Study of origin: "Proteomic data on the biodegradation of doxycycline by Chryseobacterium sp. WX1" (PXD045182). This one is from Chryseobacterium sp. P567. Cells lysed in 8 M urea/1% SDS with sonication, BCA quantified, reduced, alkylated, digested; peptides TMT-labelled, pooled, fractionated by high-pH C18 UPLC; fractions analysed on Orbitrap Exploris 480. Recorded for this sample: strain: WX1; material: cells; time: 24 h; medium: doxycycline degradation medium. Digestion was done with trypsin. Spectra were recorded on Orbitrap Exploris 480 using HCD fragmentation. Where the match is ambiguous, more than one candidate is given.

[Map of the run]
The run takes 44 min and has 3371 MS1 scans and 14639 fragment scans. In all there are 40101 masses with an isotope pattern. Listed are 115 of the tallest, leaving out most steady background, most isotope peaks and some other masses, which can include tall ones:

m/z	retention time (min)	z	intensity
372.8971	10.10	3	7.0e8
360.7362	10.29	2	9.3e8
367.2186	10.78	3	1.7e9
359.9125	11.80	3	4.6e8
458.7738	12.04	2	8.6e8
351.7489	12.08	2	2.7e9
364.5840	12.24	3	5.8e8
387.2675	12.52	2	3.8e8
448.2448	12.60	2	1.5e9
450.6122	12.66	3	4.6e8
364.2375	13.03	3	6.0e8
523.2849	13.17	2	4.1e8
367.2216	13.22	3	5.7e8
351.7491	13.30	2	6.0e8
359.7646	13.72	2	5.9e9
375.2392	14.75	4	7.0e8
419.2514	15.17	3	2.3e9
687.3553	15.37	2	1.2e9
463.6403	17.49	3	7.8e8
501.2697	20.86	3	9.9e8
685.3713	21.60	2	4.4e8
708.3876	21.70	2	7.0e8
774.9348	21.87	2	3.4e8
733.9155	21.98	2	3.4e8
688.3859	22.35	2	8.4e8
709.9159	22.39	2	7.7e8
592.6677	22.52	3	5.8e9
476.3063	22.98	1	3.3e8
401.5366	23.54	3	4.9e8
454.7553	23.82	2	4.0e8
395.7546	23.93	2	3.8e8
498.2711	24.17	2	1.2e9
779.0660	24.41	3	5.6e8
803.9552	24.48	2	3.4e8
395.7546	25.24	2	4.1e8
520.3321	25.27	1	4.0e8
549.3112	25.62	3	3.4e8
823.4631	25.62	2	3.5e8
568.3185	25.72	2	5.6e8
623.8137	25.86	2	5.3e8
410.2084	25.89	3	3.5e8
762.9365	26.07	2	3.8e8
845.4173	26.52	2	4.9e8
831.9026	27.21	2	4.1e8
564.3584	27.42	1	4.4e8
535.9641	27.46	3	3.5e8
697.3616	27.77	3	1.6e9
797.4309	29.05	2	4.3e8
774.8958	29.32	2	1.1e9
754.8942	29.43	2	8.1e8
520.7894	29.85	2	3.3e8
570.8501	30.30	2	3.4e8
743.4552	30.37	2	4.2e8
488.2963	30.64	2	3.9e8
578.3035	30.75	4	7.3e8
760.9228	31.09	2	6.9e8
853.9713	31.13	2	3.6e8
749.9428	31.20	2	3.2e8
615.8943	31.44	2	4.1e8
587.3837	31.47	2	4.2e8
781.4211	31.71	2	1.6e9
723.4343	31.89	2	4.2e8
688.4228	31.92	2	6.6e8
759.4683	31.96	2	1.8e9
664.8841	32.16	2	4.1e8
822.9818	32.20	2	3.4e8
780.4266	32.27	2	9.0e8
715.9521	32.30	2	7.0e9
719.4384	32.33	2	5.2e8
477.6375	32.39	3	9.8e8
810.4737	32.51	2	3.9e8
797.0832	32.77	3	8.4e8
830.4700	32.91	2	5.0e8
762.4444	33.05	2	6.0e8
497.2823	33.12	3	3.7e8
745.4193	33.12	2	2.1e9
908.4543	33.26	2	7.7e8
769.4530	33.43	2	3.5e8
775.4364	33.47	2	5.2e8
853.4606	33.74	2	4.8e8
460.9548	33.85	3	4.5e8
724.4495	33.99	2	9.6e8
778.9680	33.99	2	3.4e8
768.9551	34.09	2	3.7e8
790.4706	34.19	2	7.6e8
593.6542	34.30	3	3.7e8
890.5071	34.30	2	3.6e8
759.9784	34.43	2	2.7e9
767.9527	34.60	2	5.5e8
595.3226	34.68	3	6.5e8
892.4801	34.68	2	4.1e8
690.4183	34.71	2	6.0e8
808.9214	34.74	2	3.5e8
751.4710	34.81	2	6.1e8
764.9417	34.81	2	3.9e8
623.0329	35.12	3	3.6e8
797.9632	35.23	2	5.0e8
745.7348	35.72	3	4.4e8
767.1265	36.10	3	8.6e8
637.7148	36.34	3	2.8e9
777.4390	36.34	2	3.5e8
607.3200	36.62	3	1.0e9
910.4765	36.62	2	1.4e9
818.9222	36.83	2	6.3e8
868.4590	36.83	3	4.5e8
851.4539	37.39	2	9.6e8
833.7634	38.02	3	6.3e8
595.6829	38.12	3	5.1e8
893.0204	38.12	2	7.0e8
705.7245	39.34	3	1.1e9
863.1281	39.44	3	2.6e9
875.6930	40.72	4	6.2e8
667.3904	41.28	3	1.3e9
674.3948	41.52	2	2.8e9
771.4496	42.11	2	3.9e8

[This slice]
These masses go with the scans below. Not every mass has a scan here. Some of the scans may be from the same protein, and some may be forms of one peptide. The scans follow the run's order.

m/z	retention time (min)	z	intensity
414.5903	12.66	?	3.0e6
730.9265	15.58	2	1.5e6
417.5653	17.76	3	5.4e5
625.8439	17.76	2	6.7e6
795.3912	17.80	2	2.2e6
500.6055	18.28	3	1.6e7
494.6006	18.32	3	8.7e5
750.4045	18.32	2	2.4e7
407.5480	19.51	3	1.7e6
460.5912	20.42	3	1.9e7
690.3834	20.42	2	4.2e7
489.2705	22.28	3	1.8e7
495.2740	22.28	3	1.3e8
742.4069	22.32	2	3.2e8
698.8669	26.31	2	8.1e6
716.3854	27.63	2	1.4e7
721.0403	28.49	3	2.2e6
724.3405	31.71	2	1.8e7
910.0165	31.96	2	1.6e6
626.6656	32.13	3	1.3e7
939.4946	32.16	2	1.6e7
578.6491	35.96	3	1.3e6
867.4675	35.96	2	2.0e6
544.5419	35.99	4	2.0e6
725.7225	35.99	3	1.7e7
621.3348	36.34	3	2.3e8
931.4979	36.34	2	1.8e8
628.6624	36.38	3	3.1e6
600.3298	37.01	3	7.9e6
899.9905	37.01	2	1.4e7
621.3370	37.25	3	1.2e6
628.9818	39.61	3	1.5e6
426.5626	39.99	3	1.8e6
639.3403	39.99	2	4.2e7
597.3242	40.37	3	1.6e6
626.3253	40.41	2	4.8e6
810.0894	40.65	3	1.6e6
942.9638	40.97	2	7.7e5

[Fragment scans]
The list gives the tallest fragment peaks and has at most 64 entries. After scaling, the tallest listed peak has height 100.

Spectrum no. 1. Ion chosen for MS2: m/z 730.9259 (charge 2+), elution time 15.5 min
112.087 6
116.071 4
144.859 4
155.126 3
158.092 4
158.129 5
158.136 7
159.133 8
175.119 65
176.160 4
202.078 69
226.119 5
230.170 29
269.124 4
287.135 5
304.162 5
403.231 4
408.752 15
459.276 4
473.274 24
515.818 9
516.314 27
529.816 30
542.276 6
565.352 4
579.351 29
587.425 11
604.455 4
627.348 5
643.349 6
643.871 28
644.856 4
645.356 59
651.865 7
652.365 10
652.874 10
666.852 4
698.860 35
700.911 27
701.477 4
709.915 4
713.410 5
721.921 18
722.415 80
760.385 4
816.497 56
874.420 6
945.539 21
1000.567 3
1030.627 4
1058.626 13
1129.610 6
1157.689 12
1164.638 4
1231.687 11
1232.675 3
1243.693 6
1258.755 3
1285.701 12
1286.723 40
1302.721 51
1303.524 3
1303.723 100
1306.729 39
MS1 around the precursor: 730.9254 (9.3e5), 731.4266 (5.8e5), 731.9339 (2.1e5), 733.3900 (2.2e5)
Ion assignments:
- imm R-NH3, 112.087
- y1-NH3, 158.092
- y1, 175.119
- whole tag, 230.170
- y2-NH3, 287.135
- y2, 304.162
- y3, 403.231
- b4^2+, 473.274
- y4, 516.314
- b5^2+, 529.816
- b6^2+, 579.351
- b1, 587.425
- y5-H2O, 627.348
- b7^2+, 643.871
- y5, 645.356
- b2, 701.477
- precursor-H2O^2+, 721.921
- precursor-NH3^2+, 722.415
- y6, 760.385
- b3, 816.497
- y7, 874.420
- b4, 945.539
- a5, 1030.627
- b5, 1058.626
- b6, 1157.689
- b7, 1286.723
Candidates, best first:
1. (+229.16)-K(+229.16)NDEIVER [0.99]
Protein: DNA-directed RNA polymerase subunit beta' (rpoC, A0A411DI51, Chryseobacterium indologenes)

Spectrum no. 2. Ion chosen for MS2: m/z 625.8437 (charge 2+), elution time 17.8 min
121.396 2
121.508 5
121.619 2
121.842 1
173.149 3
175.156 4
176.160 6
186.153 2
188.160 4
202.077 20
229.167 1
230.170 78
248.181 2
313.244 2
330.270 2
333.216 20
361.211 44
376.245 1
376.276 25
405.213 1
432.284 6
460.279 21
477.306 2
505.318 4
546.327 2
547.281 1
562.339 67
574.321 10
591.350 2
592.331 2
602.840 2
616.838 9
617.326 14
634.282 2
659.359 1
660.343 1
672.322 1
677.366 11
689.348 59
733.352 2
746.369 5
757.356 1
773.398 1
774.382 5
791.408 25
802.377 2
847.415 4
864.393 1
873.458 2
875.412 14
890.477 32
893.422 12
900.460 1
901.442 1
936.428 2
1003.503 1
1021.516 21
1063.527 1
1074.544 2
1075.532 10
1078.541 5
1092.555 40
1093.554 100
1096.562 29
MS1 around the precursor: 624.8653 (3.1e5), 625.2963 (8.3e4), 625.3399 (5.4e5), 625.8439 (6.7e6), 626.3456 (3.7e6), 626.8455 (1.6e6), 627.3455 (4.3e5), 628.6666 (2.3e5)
Ion assignments:
- whole tag, 230.170
- a1, 333.216
- b1, 361.211
- y1, 376.276
- a2, 432.284
- b2, 460.279
- y2, 505.318
- a3, 546.327
- y3, 562.339
- b3, 574.321
- precursor-H2O^2+, 616.838
- precursor-NH3^2+, 617.326
- y4-H2O, 659.359
- y4-NH3, 660.343
- b4-NH3, 672.322
- y4, 677.366
- b4, 689.348
- b5, 746.369
- y5-H2O, 773.398
- y5-NH3, 774.382
- y5, 791.408
- a6, 847.415
- y6-NH3, 873.458
- b6, 875.412
- y6, 890.477
Candidates, best first:
1. (+229.16)-MVNDGEK(+229.16) [0.99]
Protein: DNA-directed RNA polymerase subunit beta' (rpoC, A0A411DI51, Chryseobacterium indologenes)

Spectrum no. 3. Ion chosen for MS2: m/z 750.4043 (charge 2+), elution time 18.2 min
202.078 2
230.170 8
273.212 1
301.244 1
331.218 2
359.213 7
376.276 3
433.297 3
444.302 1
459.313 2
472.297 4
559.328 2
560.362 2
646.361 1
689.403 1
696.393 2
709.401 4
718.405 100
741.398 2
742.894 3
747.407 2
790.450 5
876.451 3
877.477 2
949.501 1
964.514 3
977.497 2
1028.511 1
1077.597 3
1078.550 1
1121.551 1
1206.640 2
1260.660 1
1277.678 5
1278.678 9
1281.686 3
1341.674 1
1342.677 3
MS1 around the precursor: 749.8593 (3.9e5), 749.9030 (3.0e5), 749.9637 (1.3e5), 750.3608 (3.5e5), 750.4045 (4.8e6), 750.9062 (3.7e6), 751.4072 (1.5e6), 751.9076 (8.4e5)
Ion assignments:
- whole tag, 230.170
- a1, 331.218
- b1, 359.213
- y1, 376.276
- a2, 444.302
- y2-CH4SO, 459.313
- b2, 472.297
- b3, 559.328
- y3-CH4SO, 560.362
- b4, 646.361
- y4-CH4SO, 689.403
- precursor-CH4SO^2+, 718.405
- precursor-H2O^2+, 741.398
- b5, 747.407
- y5-CH4SO, 790.450
- b6, 876.451
- y6-CH4SO, 877.477
- a7, 949.501
- y7-CH4SO, 964.514
- b7, 977.497
- y7, 1028.511
- y8-CH4SO, 1077.597
Candidates, best first:
1. (+229.16)-ELSSTETM(+15.99)K(+229.16) [0.90]
Protein: DNA-directed RNA polymerase subunit beta' (rpoC, A0A411DI51, Chryseobacterium indologenes)

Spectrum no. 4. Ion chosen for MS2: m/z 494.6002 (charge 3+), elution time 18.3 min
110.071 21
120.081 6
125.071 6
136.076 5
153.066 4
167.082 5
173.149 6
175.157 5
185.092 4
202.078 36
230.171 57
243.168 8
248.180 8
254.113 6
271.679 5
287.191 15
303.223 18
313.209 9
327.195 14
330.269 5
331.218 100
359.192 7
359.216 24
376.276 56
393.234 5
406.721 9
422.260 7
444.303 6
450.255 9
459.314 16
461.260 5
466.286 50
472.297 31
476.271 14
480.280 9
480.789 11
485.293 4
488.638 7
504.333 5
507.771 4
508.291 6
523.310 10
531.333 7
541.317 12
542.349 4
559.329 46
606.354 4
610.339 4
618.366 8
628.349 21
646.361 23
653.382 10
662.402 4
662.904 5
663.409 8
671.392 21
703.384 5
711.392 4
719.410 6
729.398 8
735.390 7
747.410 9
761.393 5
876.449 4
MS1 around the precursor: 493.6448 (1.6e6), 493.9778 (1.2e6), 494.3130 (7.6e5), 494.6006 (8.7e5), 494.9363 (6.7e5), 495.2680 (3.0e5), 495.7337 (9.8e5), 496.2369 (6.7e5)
Relative to scan 3, the neutral mass is about 18.02 Da lighter. Recurring here: scan 3's b1, b2, b3, b4, b5, b6 and y1.
Ion assignments:
- whole tag, 230.171
- a1, 331.218
- y4-H2O^2+, 359.192
- b1, 359.216
- y1, 376.276
- a2, 444.303
- y2-CH4SO, 459.314
- b2, 472.297
- y2, 523.310
- a3, 531.333
- b3-H2O, 541.317
- y3-CH4SO, 542.349
- b3, 559.329
- y3, 606.354
- a4, 618.366
- b4-H2O, 628.349
- b4, 646.361
- y4-CH4SO, 671.392
- a5, 719.410
- b5-H2O, 729.398
- y4, 735.390
- b5, 747.410
- b6, 876.449
Candidates, best first:
1. (+229.16)-ELSSTET(-18.01)M(+15.99)K(+229.16) [0.80]
2. (+229.16)-ELSST(-18.01)ETM(+15.99)K(+229.16) [0.05]
The peaks do not settle the modification site.
Protein: DNA-directed RNA polymerase subunit beta' (rpoC, A0A411DI51, Chryseobacterium indologenes)

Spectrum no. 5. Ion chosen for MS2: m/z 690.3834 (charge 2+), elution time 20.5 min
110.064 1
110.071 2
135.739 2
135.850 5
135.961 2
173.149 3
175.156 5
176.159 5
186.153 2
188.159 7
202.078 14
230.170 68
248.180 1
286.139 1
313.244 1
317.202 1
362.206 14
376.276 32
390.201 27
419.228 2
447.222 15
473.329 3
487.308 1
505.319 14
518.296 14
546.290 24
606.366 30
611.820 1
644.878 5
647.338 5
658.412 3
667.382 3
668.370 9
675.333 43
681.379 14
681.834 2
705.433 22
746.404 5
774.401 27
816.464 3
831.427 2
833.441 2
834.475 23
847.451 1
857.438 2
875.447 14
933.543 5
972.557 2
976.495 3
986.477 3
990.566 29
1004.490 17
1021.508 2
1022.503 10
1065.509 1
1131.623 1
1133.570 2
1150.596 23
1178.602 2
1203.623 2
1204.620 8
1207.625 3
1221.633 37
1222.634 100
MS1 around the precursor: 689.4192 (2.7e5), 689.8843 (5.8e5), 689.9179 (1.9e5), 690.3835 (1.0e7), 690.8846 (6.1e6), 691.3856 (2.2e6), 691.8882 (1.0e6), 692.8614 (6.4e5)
Ion assignments:
- whole tag, 230.170
- internal-GVE, 286.139
- a1, 362.206
- y1, 376.276
- b1, 390.201
- a2, 419.228
- b2, 447.222
- y2-H2O, 487.308
- y2, 505.319
- a3, 518.296
- b3, 546.290
- y3, 606.366
- a4, 647.338
- b4, 675.333
- precursor-H2O^2+, 681.379
- y4, 705.433
- a5, 746.404
- b5, 774.401
- y5-H2O, 816.464
- y5, 834.475
- a6, 847.451
- b6-H2O, 857.438
- b6, 875.447
- y6, 933.543
- y7-H2O, 972.557
- a7, 976.495
- b7-H2O, 986.477
- y7, 990.566
- b7, 1004.490
Candidates, best first:
1. (+229.16)-C(+57.02)GVEVTEK(+229.16) [0.99]
Protein: DNA-directed RNA polymerase subunit beta' (rpoC, A0A411DI51, Chryseobacterium indologenes)

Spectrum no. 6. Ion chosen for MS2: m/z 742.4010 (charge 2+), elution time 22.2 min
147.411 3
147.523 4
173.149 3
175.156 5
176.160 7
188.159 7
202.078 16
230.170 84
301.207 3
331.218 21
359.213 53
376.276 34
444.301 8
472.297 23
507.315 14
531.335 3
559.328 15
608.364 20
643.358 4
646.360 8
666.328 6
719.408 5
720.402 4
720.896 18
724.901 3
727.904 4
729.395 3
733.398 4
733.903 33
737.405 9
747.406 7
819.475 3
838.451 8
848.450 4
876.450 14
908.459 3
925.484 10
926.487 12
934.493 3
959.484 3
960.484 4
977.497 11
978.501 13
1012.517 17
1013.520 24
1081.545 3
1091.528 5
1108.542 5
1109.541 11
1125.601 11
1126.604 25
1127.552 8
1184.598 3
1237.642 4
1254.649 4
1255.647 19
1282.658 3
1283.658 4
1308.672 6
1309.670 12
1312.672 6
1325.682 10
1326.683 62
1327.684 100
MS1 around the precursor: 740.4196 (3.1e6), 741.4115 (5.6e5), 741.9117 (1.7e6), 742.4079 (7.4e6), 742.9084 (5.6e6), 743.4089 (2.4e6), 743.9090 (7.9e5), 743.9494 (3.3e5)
Compared with scan 3, the neutral mass is about 16.01 Da lighter. The peaks in common include that scan's b1, b2, b3, b4, b5, b6, b7 and y1. Moved by the same mass: scan 3's y7 to 1012.517.
Ion assignments:
- whole tag, 230.170
- a1, 331.218
- b1, 359.213
- y1, 376.276
- a2, 444.301
- b2, 472.297
- y2, 507.315
- a3, 531.335
- b3, 559.328
- y3, 608.364
- b4, 646.360
- a5, 719.408
- b5-H2O, 729.395
- precursor-H2O^2+, 733.398
- y4, 737.405
- b5, 747.406
- y5, 838.451
- a6, 848.450
- b6, 876.450
- y6-NH3, 908.459
- y6, 925.484
- b7-H2O, 959.484
- b7, 977.497
- b7 isotope, 978.501
- y7, 1012.517
- b8, 1108.542
- y8, 1125.601
Candidates, best first:
1. (+229.16)-ELSSTETMK(+229.16) [0.90]
Protein: DNA-directed RNA polymerase subunit beta' (rpoC, A0A411DI51, Chryseobacterium indologenes)

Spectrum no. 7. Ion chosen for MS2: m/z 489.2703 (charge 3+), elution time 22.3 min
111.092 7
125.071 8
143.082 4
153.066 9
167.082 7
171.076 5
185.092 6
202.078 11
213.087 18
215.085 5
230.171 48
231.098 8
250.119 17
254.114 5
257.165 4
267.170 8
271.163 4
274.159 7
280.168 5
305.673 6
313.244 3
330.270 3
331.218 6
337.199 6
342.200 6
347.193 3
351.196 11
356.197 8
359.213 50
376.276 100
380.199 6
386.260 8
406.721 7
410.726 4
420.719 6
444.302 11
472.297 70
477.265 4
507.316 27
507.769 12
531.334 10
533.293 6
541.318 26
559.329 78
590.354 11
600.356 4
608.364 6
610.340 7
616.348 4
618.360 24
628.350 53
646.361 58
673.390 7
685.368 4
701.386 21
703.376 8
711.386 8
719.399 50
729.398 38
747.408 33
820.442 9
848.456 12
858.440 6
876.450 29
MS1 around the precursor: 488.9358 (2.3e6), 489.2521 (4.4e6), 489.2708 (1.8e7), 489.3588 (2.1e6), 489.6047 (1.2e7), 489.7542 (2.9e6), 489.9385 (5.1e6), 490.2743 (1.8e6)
Compared with scan 6, this peptide measures about 18.00 Da lighter. Shared peaks include that scan's b1, b2, b3, b4, b5, b6, y1 and y2. Shifted by that mass: that scan's y3 to 590.354, y4 to 719.399, y5 to 820.442.
Ion assignments:
- internal-ET(-18.01)-CO, 185.092
- internal-ET(-18.01), 213.087
- internal-T(-18.01)M, 215.085
- whole tag, 230.171
- internal-TE, 231.098
- a1, 331.218
- y4-H2O^2+, 351.196
- b1, 359.213
- y1, 376.276
- y5^2+, 410.726
- a2, 444.302
- b2, 472.297
- y2, 507.316
- a3, 531.334
- b3-H2O, 541.318
- b3, 559.329
- y3, 590.354
- b4-H2O, 628.350
- b4, 646.361
- y4-H2O, 701.386
- y4, 719.399
- b5-H2O, 729.398
- b5, 747.408
- y5, 820.442
- a6, 848.456
- b6-H2O, 858.440
- b6, 876.450
Candidates, best first:
1. (+229.16)-ELSSTET(-18.01)MK(+229.16) [0.75]
2. (+229.16)-ELSSTE(-18.01)TMK(+229.16) [0.10]
The peaks do not settle the modification site.
Protein: DNA-directed RNA polymerase subunit beta' (rpoC, A0A411DI51, Chryseobacterium indologenes)

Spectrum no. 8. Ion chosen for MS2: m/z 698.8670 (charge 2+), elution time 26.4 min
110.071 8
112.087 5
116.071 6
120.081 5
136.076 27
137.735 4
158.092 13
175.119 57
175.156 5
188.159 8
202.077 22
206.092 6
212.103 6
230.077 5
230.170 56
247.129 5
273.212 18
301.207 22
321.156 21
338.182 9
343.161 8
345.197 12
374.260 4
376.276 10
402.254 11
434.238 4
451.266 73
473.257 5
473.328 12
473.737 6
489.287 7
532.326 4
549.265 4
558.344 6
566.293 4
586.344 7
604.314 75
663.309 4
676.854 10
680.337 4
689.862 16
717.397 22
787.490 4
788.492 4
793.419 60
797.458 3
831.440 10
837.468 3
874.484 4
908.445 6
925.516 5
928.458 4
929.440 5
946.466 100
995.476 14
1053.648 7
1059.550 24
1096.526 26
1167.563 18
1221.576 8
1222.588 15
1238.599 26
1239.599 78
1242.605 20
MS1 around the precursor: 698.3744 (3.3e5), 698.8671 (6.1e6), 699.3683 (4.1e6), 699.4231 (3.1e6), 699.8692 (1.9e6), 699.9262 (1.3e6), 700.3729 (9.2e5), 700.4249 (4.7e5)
Ion assignments:
- imm R-NH3, 112.087
- imm Y, 136.076
- y1-NH3, 158.092
- y1, 175.119
- internal-ND, 230.077
- whole tag, 230.170
- a1, 273.212
- b1, 301.207
- y2-NH3, 321.156
- y2, 338.182
- internal-DLN, 343.161
- a2, 374.260
- b2, 402.254
- y3-NH3, 434.238
- y3, 451.266
- b3, 489.287
- y4-NH3, 549.265
- y4, 566.293
- b4, 604.314
- y5-NH3, 663.309
- y5, 680.337
- precursor-H2O^2+, 689.862
- b5, 717.397
- y6, 793.419
- b6, 831.440
- y7, 908.445
- b7-H2O, 928.458
- b7-NH3, 929.440
- b7, 946.466
- y8, 995.476
- b8, 1059.550
- y9, 1096.526
Candidates, best first:
1. (+229.16)-ATSDLNDLYR [0.99]
Protein: DNA-directed RNA polymerase subunit beta' (rpoC, A0A411DI51, Chryseobacterium indologenes)

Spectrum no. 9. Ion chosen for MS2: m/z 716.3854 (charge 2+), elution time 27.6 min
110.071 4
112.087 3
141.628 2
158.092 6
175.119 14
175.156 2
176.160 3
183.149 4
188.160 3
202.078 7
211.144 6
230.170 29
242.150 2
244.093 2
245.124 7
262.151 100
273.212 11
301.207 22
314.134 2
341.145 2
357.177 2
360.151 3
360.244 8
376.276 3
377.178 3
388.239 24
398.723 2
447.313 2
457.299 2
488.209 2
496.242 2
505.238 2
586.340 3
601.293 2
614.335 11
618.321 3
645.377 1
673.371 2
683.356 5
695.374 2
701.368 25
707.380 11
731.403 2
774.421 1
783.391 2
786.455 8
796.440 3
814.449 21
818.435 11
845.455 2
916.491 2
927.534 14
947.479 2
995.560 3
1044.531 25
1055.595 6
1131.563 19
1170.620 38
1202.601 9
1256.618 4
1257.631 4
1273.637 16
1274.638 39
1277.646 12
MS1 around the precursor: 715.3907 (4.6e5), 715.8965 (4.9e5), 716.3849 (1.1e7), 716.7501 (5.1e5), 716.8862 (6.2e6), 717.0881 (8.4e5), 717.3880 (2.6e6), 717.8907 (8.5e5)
Ion assignments:
- imm R-NH3, 112.087
- y1-NH3, 158.092
- y1, 175.119
- whole tag, 230.170
- internal-LQ, 242.150
- internal-QD, 244.093
- y2-NH3, 245.124
- y2, 262.151
- a1, 273.212
- b1, 301.207
- internal-SPE, 314.134
- internal-LQD, 357.177
- y3-NH3, 360.151
- a2, 360.244
- y3, 377.178
- b2, 388.239
- a3, 457.299
- y4-NH3, 488.209
- y4, 505.238
- a4, 586.340
- y5-NH3, 601.293
- b4, 614.335
- y5, 618.321
- a5, 673.371
- b5-H2O, 683.356
- b5, 701.368
- precursor-H2O^2+, 707.380
- y6, 731.403
- a6, 786.455
- b6-H2O, 796.440
- b6, 814.449
- y7, 818.435
- b7, 927.534
- y8, 947.479
- y9, 1044.531
- b8, 1055.595
- y10, 1131.563
- b9, 1170.620
Candidates, best first:
1. (+229.16)-ASPESILQDSR [0.99]
Protein: DNA-directed RNA polymerase subunit beta' (rpoC, A0A411DI51, Chryseobacterium indologenes)

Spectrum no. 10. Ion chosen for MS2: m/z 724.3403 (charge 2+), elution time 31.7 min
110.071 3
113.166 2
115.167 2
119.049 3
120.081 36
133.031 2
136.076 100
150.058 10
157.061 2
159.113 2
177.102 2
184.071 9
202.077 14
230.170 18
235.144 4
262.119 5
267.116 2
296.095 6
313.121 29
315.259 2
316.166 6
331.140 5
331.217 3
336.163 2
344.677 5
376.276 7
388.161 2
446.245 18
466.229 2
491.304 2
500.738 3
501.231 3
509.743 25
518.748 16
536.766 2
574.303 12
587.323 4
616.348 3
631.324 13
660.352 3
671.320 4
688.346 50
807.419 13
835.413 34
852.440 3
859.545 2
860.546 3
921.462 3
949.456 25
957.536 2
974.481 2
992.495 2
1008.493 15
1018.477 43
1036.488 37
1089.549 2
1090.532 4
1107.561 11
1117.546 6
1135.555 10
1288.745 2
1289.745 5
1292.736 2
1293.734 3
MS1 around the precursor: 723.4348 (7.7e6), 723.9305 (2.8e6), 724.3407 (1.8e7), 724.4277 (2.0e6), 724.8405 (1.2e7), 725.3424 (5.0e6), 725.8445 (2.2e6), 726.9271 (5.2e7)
Ion assignments:
- imm F, 120.081
- imm Y, 136.076
- y1, 150.058
- whole tag, 230.170
- internal-FN, 262.119
- y2, 313.121
- b1, 331.217
- b2, 446.245
- b3, 574.303
- b4, 631.324
- a5, 660.352
- b5-NH3, 671.320
- b5, 688.346
- a6, 807.419
- b6, 835.413
- a7, 921.462
- b7, 949.456
- a8, 1008.493
- b8-H2O, 1018.477
- b8, 1036.488
- a9, 1107.561
- b9-H2O, 1117.546
- b9, 1135.555
Candidates, best first:
1. (+229.16)-TDQGGFNSVYM [0.99]
Protein: DNA-directed RNA polymerase subunit beta' (rpoC, A0A411DI51, Chryseobacterium indologenes)

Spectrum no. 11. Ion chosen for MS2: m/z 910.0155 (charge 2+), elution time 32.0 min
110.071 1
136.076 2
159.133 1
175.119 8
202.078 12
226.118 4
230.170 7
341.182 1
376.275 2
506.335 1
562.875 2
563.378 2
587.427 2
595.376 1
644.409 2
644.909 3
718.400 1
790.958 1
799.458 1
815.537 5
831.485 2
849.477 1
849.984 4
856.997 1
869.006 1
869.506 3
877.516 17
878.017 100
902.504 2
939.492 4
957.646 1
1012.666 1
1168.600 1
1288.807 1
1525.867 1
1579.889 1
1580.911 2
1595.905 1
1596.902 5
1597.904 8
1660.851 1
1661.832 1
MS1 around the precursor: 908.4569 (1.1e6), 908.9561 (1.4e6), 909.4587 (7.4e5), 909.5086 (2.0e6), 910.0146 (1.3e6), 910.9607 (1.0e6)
Ion assignments: -
Candidates, best first: not identified

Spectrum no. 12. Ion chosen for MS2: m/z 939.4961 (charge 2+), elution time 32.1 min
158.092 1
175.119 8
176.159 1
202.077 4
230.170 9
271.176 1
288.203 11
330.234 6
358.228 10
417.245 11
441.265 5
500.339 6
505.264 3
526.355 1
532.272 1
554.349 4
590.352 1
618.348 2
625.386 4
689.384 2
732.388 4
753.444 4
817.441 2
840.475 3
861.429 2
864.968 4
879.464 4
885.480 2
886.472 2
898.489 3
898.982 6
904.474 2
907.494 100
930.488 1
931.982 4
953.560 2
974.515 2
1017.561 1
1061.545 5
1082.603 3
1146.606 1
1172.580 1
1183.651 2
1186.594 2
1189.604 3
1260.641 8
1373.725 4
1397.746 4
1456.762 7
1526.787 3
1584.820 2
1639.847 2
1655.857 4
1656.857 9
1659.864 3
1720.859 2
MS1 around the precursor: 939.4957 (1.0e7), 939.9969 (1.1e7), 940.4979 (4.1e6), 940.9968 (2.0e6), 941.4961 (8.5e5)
Ion assignments:
- y1-NH3, 158.092
- y1, 175.119
- whole tag, 230.170
- y2-NH3, 271.176
- y2, 288.203
- a1, 330.234
- b1, 358.228
- y3, 417.245
- b2-CH4SO, 441.265
- b2, 505.264
- y4, 532.272
- b3-CH4SO, 554.349
- a3, 590.352
- b3, 618.348
- b4-CH4SO, 625.386
- b4, 689.384
- y6, 732.388
- b5-CH4SO, 753.444
- b5, 817.441
- b6-CH4SO, 840.475
- y7, 861.429
- b6-H2O, 886.472
- b6, 904.474
- precursor-CH4SO^2+, 907.494
- precursor-H2O^2+, 930.488
- b7-CH4SO, 953.560
- y8, 974.515
- b7, 1017.561
- y9, 1061.545
- b8-CH4SO, 1082.603
- b8, 1146.606
- y10-NH3, 1172.580
- b9-CH4SO, 1183.651
- y10, 1189.604
- y11, 1260.641
- y12, 1373.725
- b11-CH4SO, 1397.746
- y13-CH4SO, 1456.762
- b12-CH4SO, 1526.787
Candidates, best first:
1. (+229.16)-QM(+15.99)IAQSIETVDEIR [0.99]
Protein: DNA-directed RNA polymerase subunit beta' (rpoC, A0A411DI51, Chryseobacterium indologenes)

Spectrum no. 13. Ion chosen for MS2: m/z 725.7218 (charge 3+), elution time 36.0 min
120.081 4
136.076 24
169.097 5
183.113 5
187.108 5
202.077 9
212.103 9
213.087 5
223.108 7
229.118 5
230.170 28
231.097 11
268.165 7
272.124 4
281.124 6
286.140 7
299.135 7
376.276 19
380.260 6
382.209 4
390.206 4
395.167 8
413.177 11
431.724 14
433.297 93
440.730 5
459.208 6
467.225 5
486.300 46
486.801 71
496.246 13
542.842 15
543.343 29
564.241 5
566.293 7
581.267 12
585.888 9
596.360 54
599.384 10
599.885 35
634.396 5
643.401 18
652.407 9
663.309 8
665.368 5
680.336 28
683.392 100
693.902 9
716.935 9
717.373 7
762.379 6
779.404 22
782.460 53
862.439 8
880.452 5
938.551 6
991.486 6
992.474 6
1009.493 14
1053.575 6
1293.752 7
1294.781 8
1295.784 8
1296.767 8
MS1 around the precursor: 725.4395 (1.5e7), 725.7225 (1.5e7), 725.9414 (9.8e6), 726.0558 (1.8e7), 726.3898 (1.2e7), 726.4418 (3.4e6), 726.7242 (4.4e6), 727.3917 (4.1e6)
Ion assignments:
- imm Y, 136.076
- internal-PA, 169.097
- internal-VS, 187.108
- b2, 212.103
- internal-TE-H2O, 213.087
- internal-ID, 229.118
- whole tag, 230.170
- internal-TE, 231.097
- internal-PAV, 268.165
- internal-DGV, 272.124
- b3-H2O, 281.124
- internal-IDG, 286.140
- b3, 299.135
- y1, 376.276
- internal-NPAV, 382.209
- b4-H2O, 395.167
- b4, 413.177
- y2, 433.297
- internal-TEID, 459.208
- internal-PSNPA, 467.225
- b6-NH3, 564.241
- internal-PSNPAV, 566.293
- b6, 581.267
- y3, 596.360
- b7-NH3, 663.309
- b7, 680.336
- y4, 683.392
- b8-NH3, 762.379
- b8, 779.404
- y5, 782.460
- b9-H2O, 862.439
- b9, 880.452
- y7, 938.551
- b10-H2O, 991.486
- b10-NH3, 992.474
- b10, 1009.493
- y8, 1053.575
Candidates, best first:
1. NPSNPAVVTEIDGVVSYGK(+229.16) [0.99]
Protein: DNA-directed RNA polymerase subunit beta' (rpoC, A0A411DI51, Chryseobacterium indologenes)

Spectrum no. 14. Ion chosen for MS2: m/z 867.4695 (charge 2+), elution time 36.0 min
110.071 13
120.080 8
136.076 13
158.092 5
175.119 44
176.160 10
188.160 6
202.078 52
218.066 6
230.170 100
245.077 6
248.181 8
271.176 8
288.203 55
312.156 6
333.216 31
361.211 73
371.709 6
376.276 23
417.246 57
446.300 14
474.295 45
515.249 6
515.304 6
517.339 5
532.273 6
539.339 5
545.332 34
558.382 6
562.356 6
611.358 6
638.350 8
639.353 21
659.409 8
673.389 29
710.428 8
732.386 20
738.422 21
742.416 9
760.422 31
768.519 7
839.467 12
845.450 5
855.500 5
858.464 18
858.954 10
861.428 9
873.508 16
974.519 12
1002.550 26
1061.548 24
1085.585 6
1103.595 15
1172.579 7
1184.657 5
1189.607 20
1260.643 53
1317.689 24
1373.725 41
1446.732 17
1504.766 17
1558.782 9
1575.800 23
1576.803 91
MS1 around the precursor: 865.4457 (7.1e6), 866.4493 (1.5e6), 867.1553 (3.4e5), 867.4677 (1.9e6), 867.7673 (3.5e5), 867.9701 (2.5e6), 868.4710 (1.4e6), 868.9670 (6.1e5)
Compared with scan 12, this peptide measures about 144.05 Da lighter. Recurring here: scan 12's y4, y6, y7, y8, y9, y10, y11 and y12. Moved by the same mass: that scan's b2 to 361.211 (b1 here), b3 to 474.295 (b2 here), b4 to 545.332 (b3 here), b5 to 673.389 (b4 here), b6 to 760.422 (b5 here).
Ion assignments:
- y1-NH3, 158.092
- y1, 175.119
- whole tag, 230.170
- internal-DE, 245.077
- y2-NH3, 271.176
- y2, 288.203
- a1, 333.216
- b1, 361.211
- y3, 417.246
- a2, 446.300
- b2, 474.295
- y4-NH3, 515.249
- a3, 517.339
- y4, 532.273
- b3, 545.332
- b4, 673.389
- y6, 732.386
- b5-H2O, 742.416
- b5, 760.422
- b6-H2O, 855.500
- precursor-H2O^2+, 858.464
- precursor-NH3^2+, 858.954
- y7, 861.428
- b6, 873.508
- y8, 974.519
- b7, 1002.550
- y9, 1061.548
- b8-H2O, 1085.585
- b8, 1103.595
- y10-NH3, 1172.579
- b9-H2O, 1184.657
- y10, 1189.607
- y11, 1260.643
- b10, 1317.689
- y12, 1373.725
- b11, 1446.732
Candidates, best first:
1. (+229.16)-MIAQSIETVDEIR [0.99]
Protein: DNA-directed RNA polymerase subunit beta' (rpoC, A0A411DI51, Chryseobacterium indologenes)

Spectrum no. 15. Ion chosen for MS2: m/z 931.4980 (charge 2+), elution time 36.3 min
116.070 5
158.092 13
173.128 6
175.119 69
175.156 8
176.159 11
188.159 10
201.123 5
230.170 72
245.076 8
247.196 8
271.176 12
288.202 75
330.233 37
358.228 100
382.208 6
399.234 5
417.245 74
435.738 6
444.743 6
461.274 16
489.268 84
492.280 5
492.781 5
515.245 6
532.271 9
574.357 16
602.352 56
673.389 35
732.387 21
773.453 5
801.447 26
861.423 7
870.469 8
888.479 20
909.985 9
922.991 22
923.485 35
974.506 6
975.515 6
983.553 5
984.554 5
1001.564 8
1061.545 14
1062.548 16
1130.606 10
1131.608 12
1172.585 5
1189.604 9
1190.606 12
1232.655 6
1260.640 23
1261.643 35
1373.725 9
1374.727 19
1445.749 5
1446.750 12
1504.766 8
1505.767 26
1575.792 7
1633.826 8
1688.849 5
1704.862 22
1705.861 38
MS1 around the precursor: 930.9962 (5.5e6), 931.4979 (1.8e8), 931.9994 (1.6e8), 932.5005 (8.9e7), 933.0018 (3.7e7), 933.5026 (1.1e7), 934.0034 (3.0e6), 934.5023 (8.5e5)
Against scan 12, this peptide measures about 16.00 Da lighter. Recurring here: that scan's y4, y6, y7, y8, y9, y10, y11 and y12. Shifted by that mass: scan 12's b2 to 489.268, b3 to 602.352, b4 to 673.389, b5 to 801.447, b6 to 888.479.
Ion assignments:
- y1-NH3, 158.092
- internal-SI-CO, 173.128
- y1, 175.119
- internal-SI, 201.123
- whole tag, 230.170
- internal-DE, 245.076
- y2-NH3, 271.176
- y2, 288.202
- a1, 330.233
- b1, 358.228
- y3-H2O, 399.234
- y3, 417.245
- a2, 461.274
- b2, 489.268
- y4-NH3, 515.245
- y4, 532.271
- a3, 574.357
- b3, 602.352
- b4, 673.389
- y6, 732.387
- a5, 773.453
- b5, 801.447
- y7, 861.423
- b6-H2O, 870.469
- b6, 888.479
- precursor-NH3^2+, 922.991
- precursor-NH3^2+ isotope, 923.485
- y8, 974.506
- y8 isotope, 975.515
- b7-H2O, 983.553
- b7-H2O isotope, 984.554
- b7, 1001.564
- y9, 1061.545
- y9 isotope, 1062.548
- b8, 1130.606
- b8 isotope, 1131.608
- y10-NH3, 1172.585
- y10, 1189.604
- y10 isotope, 1190.606
- y11, 1260.640
- y11 isotope, 1261.643
- y12, 1373.725
- b11, 1445.749
- y13, 1504.766
Candidates, best first:
1. (+229.16)-QMIAQSIETVDEIR [0.99]
Protein: DNA-directed RNA polymerase subunit beta' (rpoC, A0A411DI51, Chryseobacterium indologenes)

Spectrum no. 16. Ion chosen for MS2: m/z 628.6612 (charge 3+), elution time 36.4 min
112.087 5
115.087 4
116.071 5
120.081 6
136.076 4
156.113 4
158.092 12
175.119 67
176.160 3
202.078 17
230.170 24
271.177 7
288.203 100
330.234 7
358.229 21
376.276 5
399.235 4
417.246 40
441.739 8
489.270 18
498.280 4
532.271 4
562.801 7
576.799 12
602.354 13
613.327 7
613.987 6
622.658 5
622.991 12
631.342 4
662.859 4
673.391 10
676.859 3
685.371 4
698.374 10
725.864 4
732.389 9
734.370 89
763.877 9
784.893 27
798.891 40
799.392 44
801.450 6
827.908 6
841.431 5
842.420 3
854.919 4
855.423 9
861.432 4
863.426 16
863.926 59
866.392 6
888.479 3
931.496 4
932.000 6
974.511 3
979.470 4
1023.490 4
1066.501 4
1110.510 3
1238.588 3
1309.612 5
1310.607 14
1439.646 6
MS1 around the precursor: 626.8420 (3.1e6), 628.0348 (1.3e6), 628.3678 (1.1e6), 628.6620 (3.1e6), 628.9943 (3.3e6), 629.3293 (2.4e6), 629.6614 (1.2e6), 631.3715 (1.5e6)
Compared with scan 15, the neutral mass is about 21.98 Da heavier. The peaks in common include scan 15's b4, b5, b6, y1, y2, y3, y4 and y6.
Ion assignments:
- imm R-NH3, 112.087
- y1-NH3, 158.092
- y1, 175.119
- whole tag, 230.170
- y2-NH3, 271.177
- y2, 288.203
- a1, 330.234
- b1, 358.229
- y3-H2O, 399.235
- y3, 417.246
- b2, 489.270
- y4, 532.271
- b3, 602.354
- y5-H2O, 613.327
- precursor-H2O^3+, 622.658
- precursor-NH3^3+, 622.991
- y5, 631.342
- b4, 673.391
- y6, 732.389
- y13^2+, 763.877
- b5, 801.450
- y7-NH3, 866.392
- b6, 888.479
- y8-NH3, 979.470
- y9-NH3, 1066.501
Candidates, best first:
1. (+229.16)-QMIAQSIETVDEIR with a sodium ion in place of a proton (+21.982 Da) (unlocalised) [0.90]
Protein: DNA-directed RNA polymerase subunit beta' (rpoC, A0A411DI51, Chryseobacterium indologenes)

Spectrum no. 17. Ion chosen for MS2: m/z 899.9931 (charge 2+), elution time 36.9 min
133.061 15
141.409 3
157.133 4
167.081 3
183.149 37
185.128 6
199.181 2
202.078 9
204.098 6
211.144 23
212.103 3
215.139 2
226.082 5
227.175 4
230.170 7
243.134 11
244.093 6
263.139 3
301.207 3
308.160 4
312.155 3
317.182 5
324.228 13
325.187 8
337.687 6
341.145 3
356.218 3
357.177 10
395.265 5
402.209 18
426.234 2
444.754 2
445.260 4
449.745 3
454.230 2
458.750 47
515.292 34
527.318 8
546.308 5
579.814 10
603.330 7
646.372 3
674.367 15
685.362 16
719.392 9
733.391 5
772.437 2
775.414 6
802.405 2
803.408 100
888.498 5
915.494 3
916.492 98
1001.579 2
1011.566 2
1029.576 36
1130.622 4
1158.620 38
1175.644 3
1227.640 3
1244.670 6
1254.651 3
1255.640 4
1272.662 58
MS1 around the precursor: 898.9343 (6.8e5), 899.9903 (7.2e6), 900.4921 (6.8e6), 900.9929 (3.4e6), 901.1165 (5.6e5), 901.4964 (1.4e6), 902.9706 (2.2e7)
Ion assignments:
- y1, 133.061
- internal-LA-CO, 157.133
- internal-PI-CO, 183.149
- internal-LA, 185.128
- internal-II-CO, 199.181
- y2, 204.098
- internal-PI, 211.144
- internal-NP, 212.103
- internal-EI-CO, 215.139
- internal-EN-H2O, 226.082
- internal-II, 227.175
- whole tag, 230.170
- internal-EI, 243.134
- internal-EN, 244.093
- b1, 301.207
- y3, 317.182
- internal-PIL, 324.228
- internal-NPI, 325.187
- internal-ENP, 341.145
- internal-EII, 356.218
- internal-IEN, 357.177
- internal-PILA, 395.265
- b3, 445.260
- internal-IENP, 454.230
- y5, 527.318
- b4, 546.308
- b5, 603.330
- a6, 646.372
- b6, 674.367
- a7, 775.414
- b7, 803.408
- a8, 888.498
- b8, 916.492
- a9, 1001.579
- b9-H2O, 1011.566
- b9, 1029.576
- a10, 1130.622
- b10, 1158.620
- a11, 1244.670
- b11-H2O, 1254.651
- b11-NH3, 1255.640
- b11, 1272.662
Candidates, best first:
1. (+229.16)-AGSTGAEIIENPILAN [0.99]
Protein: DNA-directed RNA polymerase subunit beta' (rpoC, A0A411DI51, Chryseobacterium indologenes)

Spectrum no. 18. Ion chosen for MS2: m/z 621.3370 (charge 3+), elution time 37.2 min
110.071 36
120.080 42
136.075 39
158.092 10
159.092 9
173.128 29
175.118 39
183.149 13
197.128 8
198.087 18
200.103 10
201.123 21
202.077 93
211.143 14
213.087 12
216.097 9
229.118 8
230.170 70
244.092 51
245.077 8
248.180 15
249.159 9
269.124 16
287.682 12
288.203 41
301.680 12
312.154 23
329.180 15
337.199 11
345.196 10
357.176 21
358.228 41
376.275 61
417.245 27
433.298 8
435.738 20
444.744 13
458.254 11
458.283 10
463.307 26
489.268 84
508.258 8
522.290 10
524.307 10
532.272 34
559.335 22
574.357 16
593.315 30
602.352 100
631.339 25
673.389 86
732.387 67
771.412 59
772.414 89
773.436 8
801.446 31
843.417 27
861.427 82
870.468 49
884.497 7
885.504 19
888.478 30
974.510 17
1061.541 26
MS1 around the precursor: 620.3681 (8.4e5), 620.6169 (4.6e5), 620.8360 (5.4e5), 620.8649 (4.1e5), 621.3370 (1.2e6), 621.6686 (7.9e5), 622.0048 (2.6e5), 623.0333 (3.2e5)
Same neutral mass as scan 15, in a different charge state. The peaks in common include that scan's y1, y2, y3, y4, y6, y7, y8 and y9.
Ion assignments:
- y1-NH3, 158.092
- internal-SI-CO, 173.128
- y1, 175.118
- internal-QS-H2O, 198.087
- internal-AQ, 200.103
- internal-SI, 201.123
- internal-QS, 216.097
- whole tag, 230.170
- internal-DE, 245.077
- y2, 288.203
- internal-QSI, 329.180
- b1, 358.228
- y3, 417.245
- b2, 489.268
- y4, 532.272
- a3, 574.357
- b3, 602.352
- y5, 631.339
- b4, 673.389
- y6, 732.387
- b5, 801.446
- y7-H2O, 843.417
- y7, 861.427
- b6-H2O, 870.468
- b6, 888.478
- y8, 974.510
- y9, 1061.541
Candidates, best first:
1. (+229.16)-QMIAQSIETVDEIR [0.99]
Protein: DNA-directed RNA polymerase subunit beta' (rpoC, A0A411DI51, Chryseobacterium indologenes)

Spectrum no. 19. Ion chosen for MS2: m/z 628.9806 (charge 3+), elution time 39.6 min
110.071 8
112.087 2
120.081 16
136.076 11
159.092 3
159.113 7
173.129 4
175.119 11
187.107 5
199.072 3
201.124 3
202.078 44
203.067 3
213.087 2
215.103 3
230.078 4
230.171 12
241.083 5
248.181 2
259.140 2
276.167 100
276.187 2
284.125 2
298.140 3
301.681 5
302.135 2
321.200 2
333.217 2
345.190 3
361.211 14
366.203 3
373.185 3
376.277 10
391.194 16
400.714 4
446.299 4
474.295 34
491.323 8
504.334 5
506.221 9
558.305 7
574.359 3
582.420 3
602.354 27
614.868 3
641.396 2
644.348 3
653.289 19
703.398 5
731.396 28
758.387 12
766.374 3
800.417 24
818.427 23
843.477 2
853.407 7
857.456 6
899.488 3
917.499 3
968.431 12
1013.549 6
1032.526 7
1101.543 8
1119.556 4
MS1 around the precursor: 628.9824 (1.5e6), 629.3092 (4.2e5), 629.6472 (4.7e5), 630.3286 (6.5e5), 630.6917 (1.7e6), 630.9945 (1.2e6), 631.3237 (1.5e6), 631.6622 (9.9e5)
Ion assignments:
- imm R-NH3, 112.087
- imm F, 120.081
- internal-SV-CO, 159.113
- internal-SL-CO, 173.129
- y1, 175.119
- internal-SV, 187.107
- internal-SL, 201.124
- internal-DS, 203.067
- internal-VD, 215.103
- whole tag, 230.171
- y2-NH3, 259.140
- y2, 276.167
- internal-SVD-H2O, 284.125
- internal-SVD, 302.135
- a1, 333.217
- b1, 361.211
- y3-H2O, 373.185
- y3, 391.194
- a2, 446.299
- b2, 474.295
- y4, 506.221
- a3, 574.359
- b3, 602.354
- y5, 653.289
- a4, 703.398
- b4, 731.396
- y6, 766.374
- b5-H2O, 800.417
- b5, 818.427
- y7, 853.407
- b6-H2O, 899.488
- b6, 917.499
- y8, 968.431
- b7, 1032.526
- b8-H2O, 1101.543
- b8, 1119.556
Candidates, best first:
1. (+229.16)-MLQESVDSLFDN(+0.98)TR [0.99]
Protein: DNA-directed RNA polymerase subunit beta' (rpoC, A0A411DI51, Chryseobacterium indologenes)

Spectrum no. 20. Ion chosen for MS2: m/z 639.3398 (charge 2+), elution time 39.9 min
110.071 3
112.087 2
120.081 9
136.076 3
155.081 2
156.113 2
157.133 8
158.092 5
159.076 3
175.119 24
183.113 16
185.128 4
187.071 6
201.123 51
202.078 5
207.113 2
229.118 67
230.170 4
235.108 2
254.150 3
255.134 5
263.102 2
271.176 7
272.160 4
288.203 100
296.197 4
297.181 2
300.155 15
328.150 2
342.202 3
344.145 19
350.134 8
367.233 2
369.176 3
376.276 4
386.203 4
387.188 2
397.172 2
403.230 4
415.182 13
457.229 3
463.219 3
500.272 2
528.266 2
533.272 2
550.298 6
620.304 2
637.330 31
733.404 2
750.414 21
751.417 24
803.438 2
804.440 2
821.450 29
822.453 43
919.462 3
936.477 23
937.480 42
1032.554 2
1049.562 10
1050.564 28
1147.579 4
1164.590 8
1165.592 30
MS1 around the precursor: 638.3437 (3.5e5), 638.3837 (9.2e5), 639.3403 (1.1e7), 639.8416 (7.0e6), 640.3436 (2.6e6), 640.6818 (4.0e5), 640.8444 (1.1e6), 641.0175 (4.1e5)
Ion assignments:
- imm R-NH3, 112.087
- imm F, 120.081
- internal-AL-CO, 157.133
- y1-NH3, 158.092
- internal-DA-CO, 159.076
- y1, 175.119
- internal-AL, 185.128
- internal-DA, 187.071
- a2, 201.123
- internal-SF-CO, 207.113
- b2, 229.118
- internal-SF, 235.108
- internal-ALS-H2O, 254.150
- internal-FD, 263.102
- y2-NH3, 271.176
- internal-ALS, 272.160
- y2, 288.203
- internal-LDA, 300.155
- b3, 342.202
- internal-DLD, 344.145
- internal-SFD, 350.134
- y3-NH3, 386.203
- internal-DALS, 387.188
- y3, 403.230
- internal-DLDA, 415.182
- b4, 457.229
- internal-LSFD, 463.219
- a5, 500.272
- b5, 528.266
- y4-NH3, 533.272
- y4, 550.298
- y5-NH3, 620.304
- y5, 637.330
- y6, 750.414
- y7-H2O, 803.438
- y7, 821.450
- y8, 936.477
- y9, 1049.562
- y10, 1164.590
Candidates, best first:
1. IDLDALSFDLR [0.99]
Protein: DNA-directed RNA polymerase subunit beta' (rpoC, A0A411DI51, Chryseobacterium indologenes)

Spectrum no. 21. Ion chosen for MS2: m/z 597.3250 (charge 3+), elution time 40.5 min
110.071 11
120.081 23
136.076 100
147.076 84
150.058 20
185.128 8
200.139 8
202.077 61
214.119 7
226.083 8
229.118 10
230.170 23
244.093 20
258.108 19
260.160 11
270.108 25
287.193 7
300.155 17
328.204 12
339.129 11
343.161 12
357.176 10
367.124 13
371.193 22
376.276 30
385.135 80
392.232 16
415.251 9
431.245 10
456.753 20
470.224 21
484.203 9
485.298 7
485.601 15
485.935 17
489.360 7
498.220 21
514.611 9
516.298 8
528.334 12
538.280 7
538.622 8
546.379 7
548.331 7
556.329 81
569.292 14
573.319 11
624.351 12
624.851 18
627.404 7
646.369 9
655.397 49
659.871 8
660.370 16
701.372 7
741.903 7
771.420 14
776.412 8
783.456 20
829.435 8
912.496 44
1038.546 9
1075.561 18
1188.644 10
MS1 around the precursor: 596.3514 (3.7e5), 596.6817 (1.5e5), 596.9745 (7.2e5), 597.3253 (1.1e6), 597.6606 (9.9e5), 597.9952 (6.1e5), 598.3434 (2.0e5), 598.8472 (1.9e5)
Ion assignments:
- imm Y, 136.076
- y1, 147.076
- whole tag, 230.170
- y2, 260.160
- b1, 287.193
- internal-VNE, 343.161
- internal-VQE, 357.176
- y3-H2O, 371.193
- a4, 528.334
- b4, 556.329
- a5, 627.404
- b5, 655.397
- b6, 783.456
- b7, 912.496
- b8, 1075.561
- b9, 1188.644
Candidates, best first:
1. (+229.16)-GPTAVQEYLVNEIQ [0.99]
Protein: DNA-directed RNA polymerase subunit beta' (rpoC, A0A411DI51, Chryseobacterium indologenes)

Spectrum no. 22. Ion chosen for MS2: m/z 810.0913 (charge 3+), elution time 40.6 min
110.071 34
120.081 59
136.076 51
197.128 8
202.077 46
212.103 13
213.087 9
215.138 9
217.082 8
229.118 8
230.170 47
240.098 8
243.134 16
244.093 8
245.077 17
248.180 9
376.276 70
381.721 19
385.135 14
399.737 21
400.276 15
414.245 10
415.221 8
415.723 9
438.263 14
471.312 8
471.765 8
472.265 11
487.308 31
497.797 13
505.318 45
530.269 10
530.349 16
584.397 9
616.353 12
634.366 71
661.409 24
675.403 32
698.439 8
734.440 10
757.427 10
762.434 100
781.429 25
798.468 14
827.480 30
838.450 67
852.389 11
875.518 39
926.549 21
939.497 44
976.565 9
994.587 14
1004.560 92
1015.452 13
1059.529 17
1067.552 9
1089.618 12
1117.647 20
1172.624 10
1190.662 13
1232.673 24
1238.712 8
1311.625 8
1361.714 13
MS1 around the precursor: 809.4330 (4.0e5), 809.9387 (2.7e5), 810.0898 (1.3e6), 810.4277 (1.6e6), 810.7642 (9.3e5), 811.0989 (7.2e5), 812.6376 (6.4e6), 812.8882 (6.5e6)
Ion assignments:
- imm F, 120.081
- internal-LE-CO, 215.138
- internal-DE-CO, 217.082
- internal-ID, 229.118
- whole tag, 230.170
- internal-LE, 243.134
- internal-DE, 245.077
- y1, 376.276
- b2, 400.276
- b3, 487.308
- y2, 505.318
- y3-H2O, 616.353
- a5, 734.440
- b5, 762.434
- y4, 781.429
- y5, 838.450
- b6, 875.518
- y6, 939.497
- a7, 976.565
- b7, 1004.560
- y7, 1067.552
- b8, 1117.647
- b9, 1232.673
- y9, 1311.625
- b10, 1361.714
Candidates, best first:
1. (+229.16)-GISFQLEIDEQTGFEEK(+229.16) [0.99]
Protein: DNA-directed RNA polymerase subunit beta' (rpoC, A0A411DI51, Chryseobacterium indologenes)

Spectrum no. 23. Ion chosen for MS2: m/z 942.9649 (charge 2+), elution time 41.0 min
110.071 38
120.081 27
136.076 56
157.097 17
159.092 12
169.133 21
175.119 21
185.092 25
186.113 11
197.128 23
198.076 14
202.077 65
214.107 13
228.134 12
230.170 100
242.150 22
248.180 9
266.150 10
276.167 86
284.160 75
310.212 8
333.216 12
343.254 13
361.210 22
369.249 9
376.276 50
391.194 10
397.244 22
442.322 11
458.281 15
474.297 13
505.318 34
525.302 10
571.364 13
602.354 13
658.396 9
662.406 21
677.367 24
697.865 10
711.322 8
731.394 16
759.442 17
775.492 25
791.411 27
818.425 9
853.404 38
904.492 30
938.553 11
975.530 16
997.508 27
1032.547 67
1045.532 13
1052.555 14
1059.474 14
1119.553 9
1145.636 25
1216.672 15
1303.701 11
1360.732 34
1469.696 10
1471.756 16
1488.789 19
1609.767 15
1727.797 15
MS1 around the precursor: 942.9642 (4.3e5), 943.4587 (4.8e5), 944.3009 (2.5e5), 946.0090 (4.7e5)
Same neutral mass as scan 19, at another charge. Shared peaks include that scan's b3, b4, b5, b8, y1, y2, y3 and y7.
Ion assignments:
- imm F, 120.081
- y1, 175.119
- whole tag, 230.170
- y2, 276.167
- a1, 333.216
- b1, 361.210
- y3, 391.194
- b2, 474.297
- b3, 602.354
- b4, 731.394
- b5, 818.425
- y7, 853.404
- b8, 1119.553
- b12, 1609.767
Candidates, best first:
1. (+229.16)-MLQESVDSLFDN(+0.98)TR [0.99]
Protein: DNA-directed RNA polymerase subunit beta' (rpoC, A0A411DI51, Chryseobacterium indologenes)

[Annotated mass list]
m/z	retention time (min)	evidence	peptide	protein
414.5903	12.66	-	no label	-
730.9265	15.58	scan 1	(+229.16)-K(+229.16)NDEIVER	rpoC
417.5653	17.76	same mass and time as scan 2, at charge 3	(+229.16)-MVNDGEK(+229.16)	rpoC
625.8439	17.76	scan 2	(+229.16)-MVNDGEK(+229.16)	rpoC
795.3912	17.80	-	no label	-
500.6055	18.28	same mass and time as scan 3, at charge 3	(+229.16)-ELSSTETM(+15.99)K(+229.16)	rpoC
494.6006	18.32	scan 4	(+229.16)-ELSSTET(-18.01)M(+15.99)K(+229.16) (site uncertain)	rpoC
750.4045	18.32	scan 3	(+229.16)-ELSSTETM(+15.99)K(+229.16)	rpoC
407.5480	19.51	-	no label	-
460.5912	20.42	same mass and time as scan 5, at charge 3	(+229.16)-C(+57.02)GVEVTEK(+229.16)	rpoC
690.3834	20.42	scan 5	(+229.16)-C(+57.02)GVEVTEK(+229.16)	rpoC
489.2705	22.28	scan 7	(+229.16)-ELSSTET(-18.01)MK(+229.16) (site uncertain)	rpoC
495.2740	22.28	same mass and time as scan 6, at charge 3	(+229.16)-ELSSTETMK(+229.16)	rpoC
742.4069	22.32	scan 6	(+229.16)-ELSSTETMK(+229.16)	rpoC
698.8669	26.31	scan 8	(+229.16)-ATSDLNDLYR	rpoC
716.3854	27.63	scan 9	(+229.16)-ASPESILQDSR	rpoC
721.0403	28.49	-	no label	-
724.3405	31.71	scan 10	(+229.16)-TDQGGFNSVYM	rpoC
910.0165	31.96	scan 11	no label	-
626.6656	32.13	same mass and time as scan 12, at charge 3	(+229.16)-QM(+15.99)IAQSIETVDEIR	rpoC
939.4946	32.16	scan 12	(+229.16)-QM(+15.99)IAQSIETVDEIR	rpoC
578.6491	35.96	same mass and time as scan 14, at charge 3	(+229.16)-MIAQSIETVDEIR	rpoC
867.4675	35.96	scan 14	(+229.16)-MIAQSIETVDEIR	rpoC
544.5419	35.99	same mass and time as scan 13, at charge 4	NPSNPAVVTEIDGVVSYGK(+229.16)	rpoC
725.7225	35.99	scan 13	NPSNPAVVTEIDGVVSYGK(+229.16)	rpoC
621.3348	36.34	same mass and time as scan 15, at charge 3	(+229.16)-QMIAQSIETVDEIR	rpoC
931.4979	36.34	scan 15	(+229.16)-QMIAQSIETVDEIR	rpoC
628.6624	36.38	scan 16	(+229.16)-QMIAQSIETVDEIR plus a sodium ion in place of a proton (+21.982 Da), site not determined	rpoC
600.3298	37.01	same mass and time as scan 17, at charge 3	(+229.16)-AGSTGAEIIENPILAN	rpoC
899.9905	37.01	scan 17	(+229.16)-AGSTGAEIIENPILAN	rpoC
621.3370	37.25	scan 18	(+229.16)-QMIAQSIETVDEIR	rpoC
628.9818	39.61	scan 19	(+229.16)-MLQESVDSLFDN(+0.98)TR	rpoC
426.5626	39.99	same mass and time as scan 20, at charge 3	IDLDALSFDLR	rpoC
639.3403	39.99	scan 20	IDLDALSFDLR	rpoC
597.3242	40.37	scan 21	(+229.16)-GPTAVQEYLVNEIQ	rpoC
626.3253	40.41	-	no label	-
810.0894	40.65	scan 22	(+229.16)-GISFQLEIDEQTGFEEK(+229.16)	rpoC
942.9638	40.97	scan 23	(+229.16)-MLQESVDSLFDN(+0.98)TR	rpoC

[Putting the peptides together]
- Scans 1, 2, 3, 4, 5, 6, 7, 8, 9, 10, 12, 13, 14, 15, 16, 17, 18, 19, 20, 21, 22 and 23: 15 peptides of DNA-directed RNA polymerase subunit beta' (rpoC, A0A411DI51, Chryseobacterium indologenes). These scans cover residues 18-28, 81-88, 202-212, 275-284, 312-325, 530-538, 664-677, 715-725, 754-769, 834-841, 1056-1072, 1108-1114, 1149-1167 and 1224-1237 of its 1421 residues.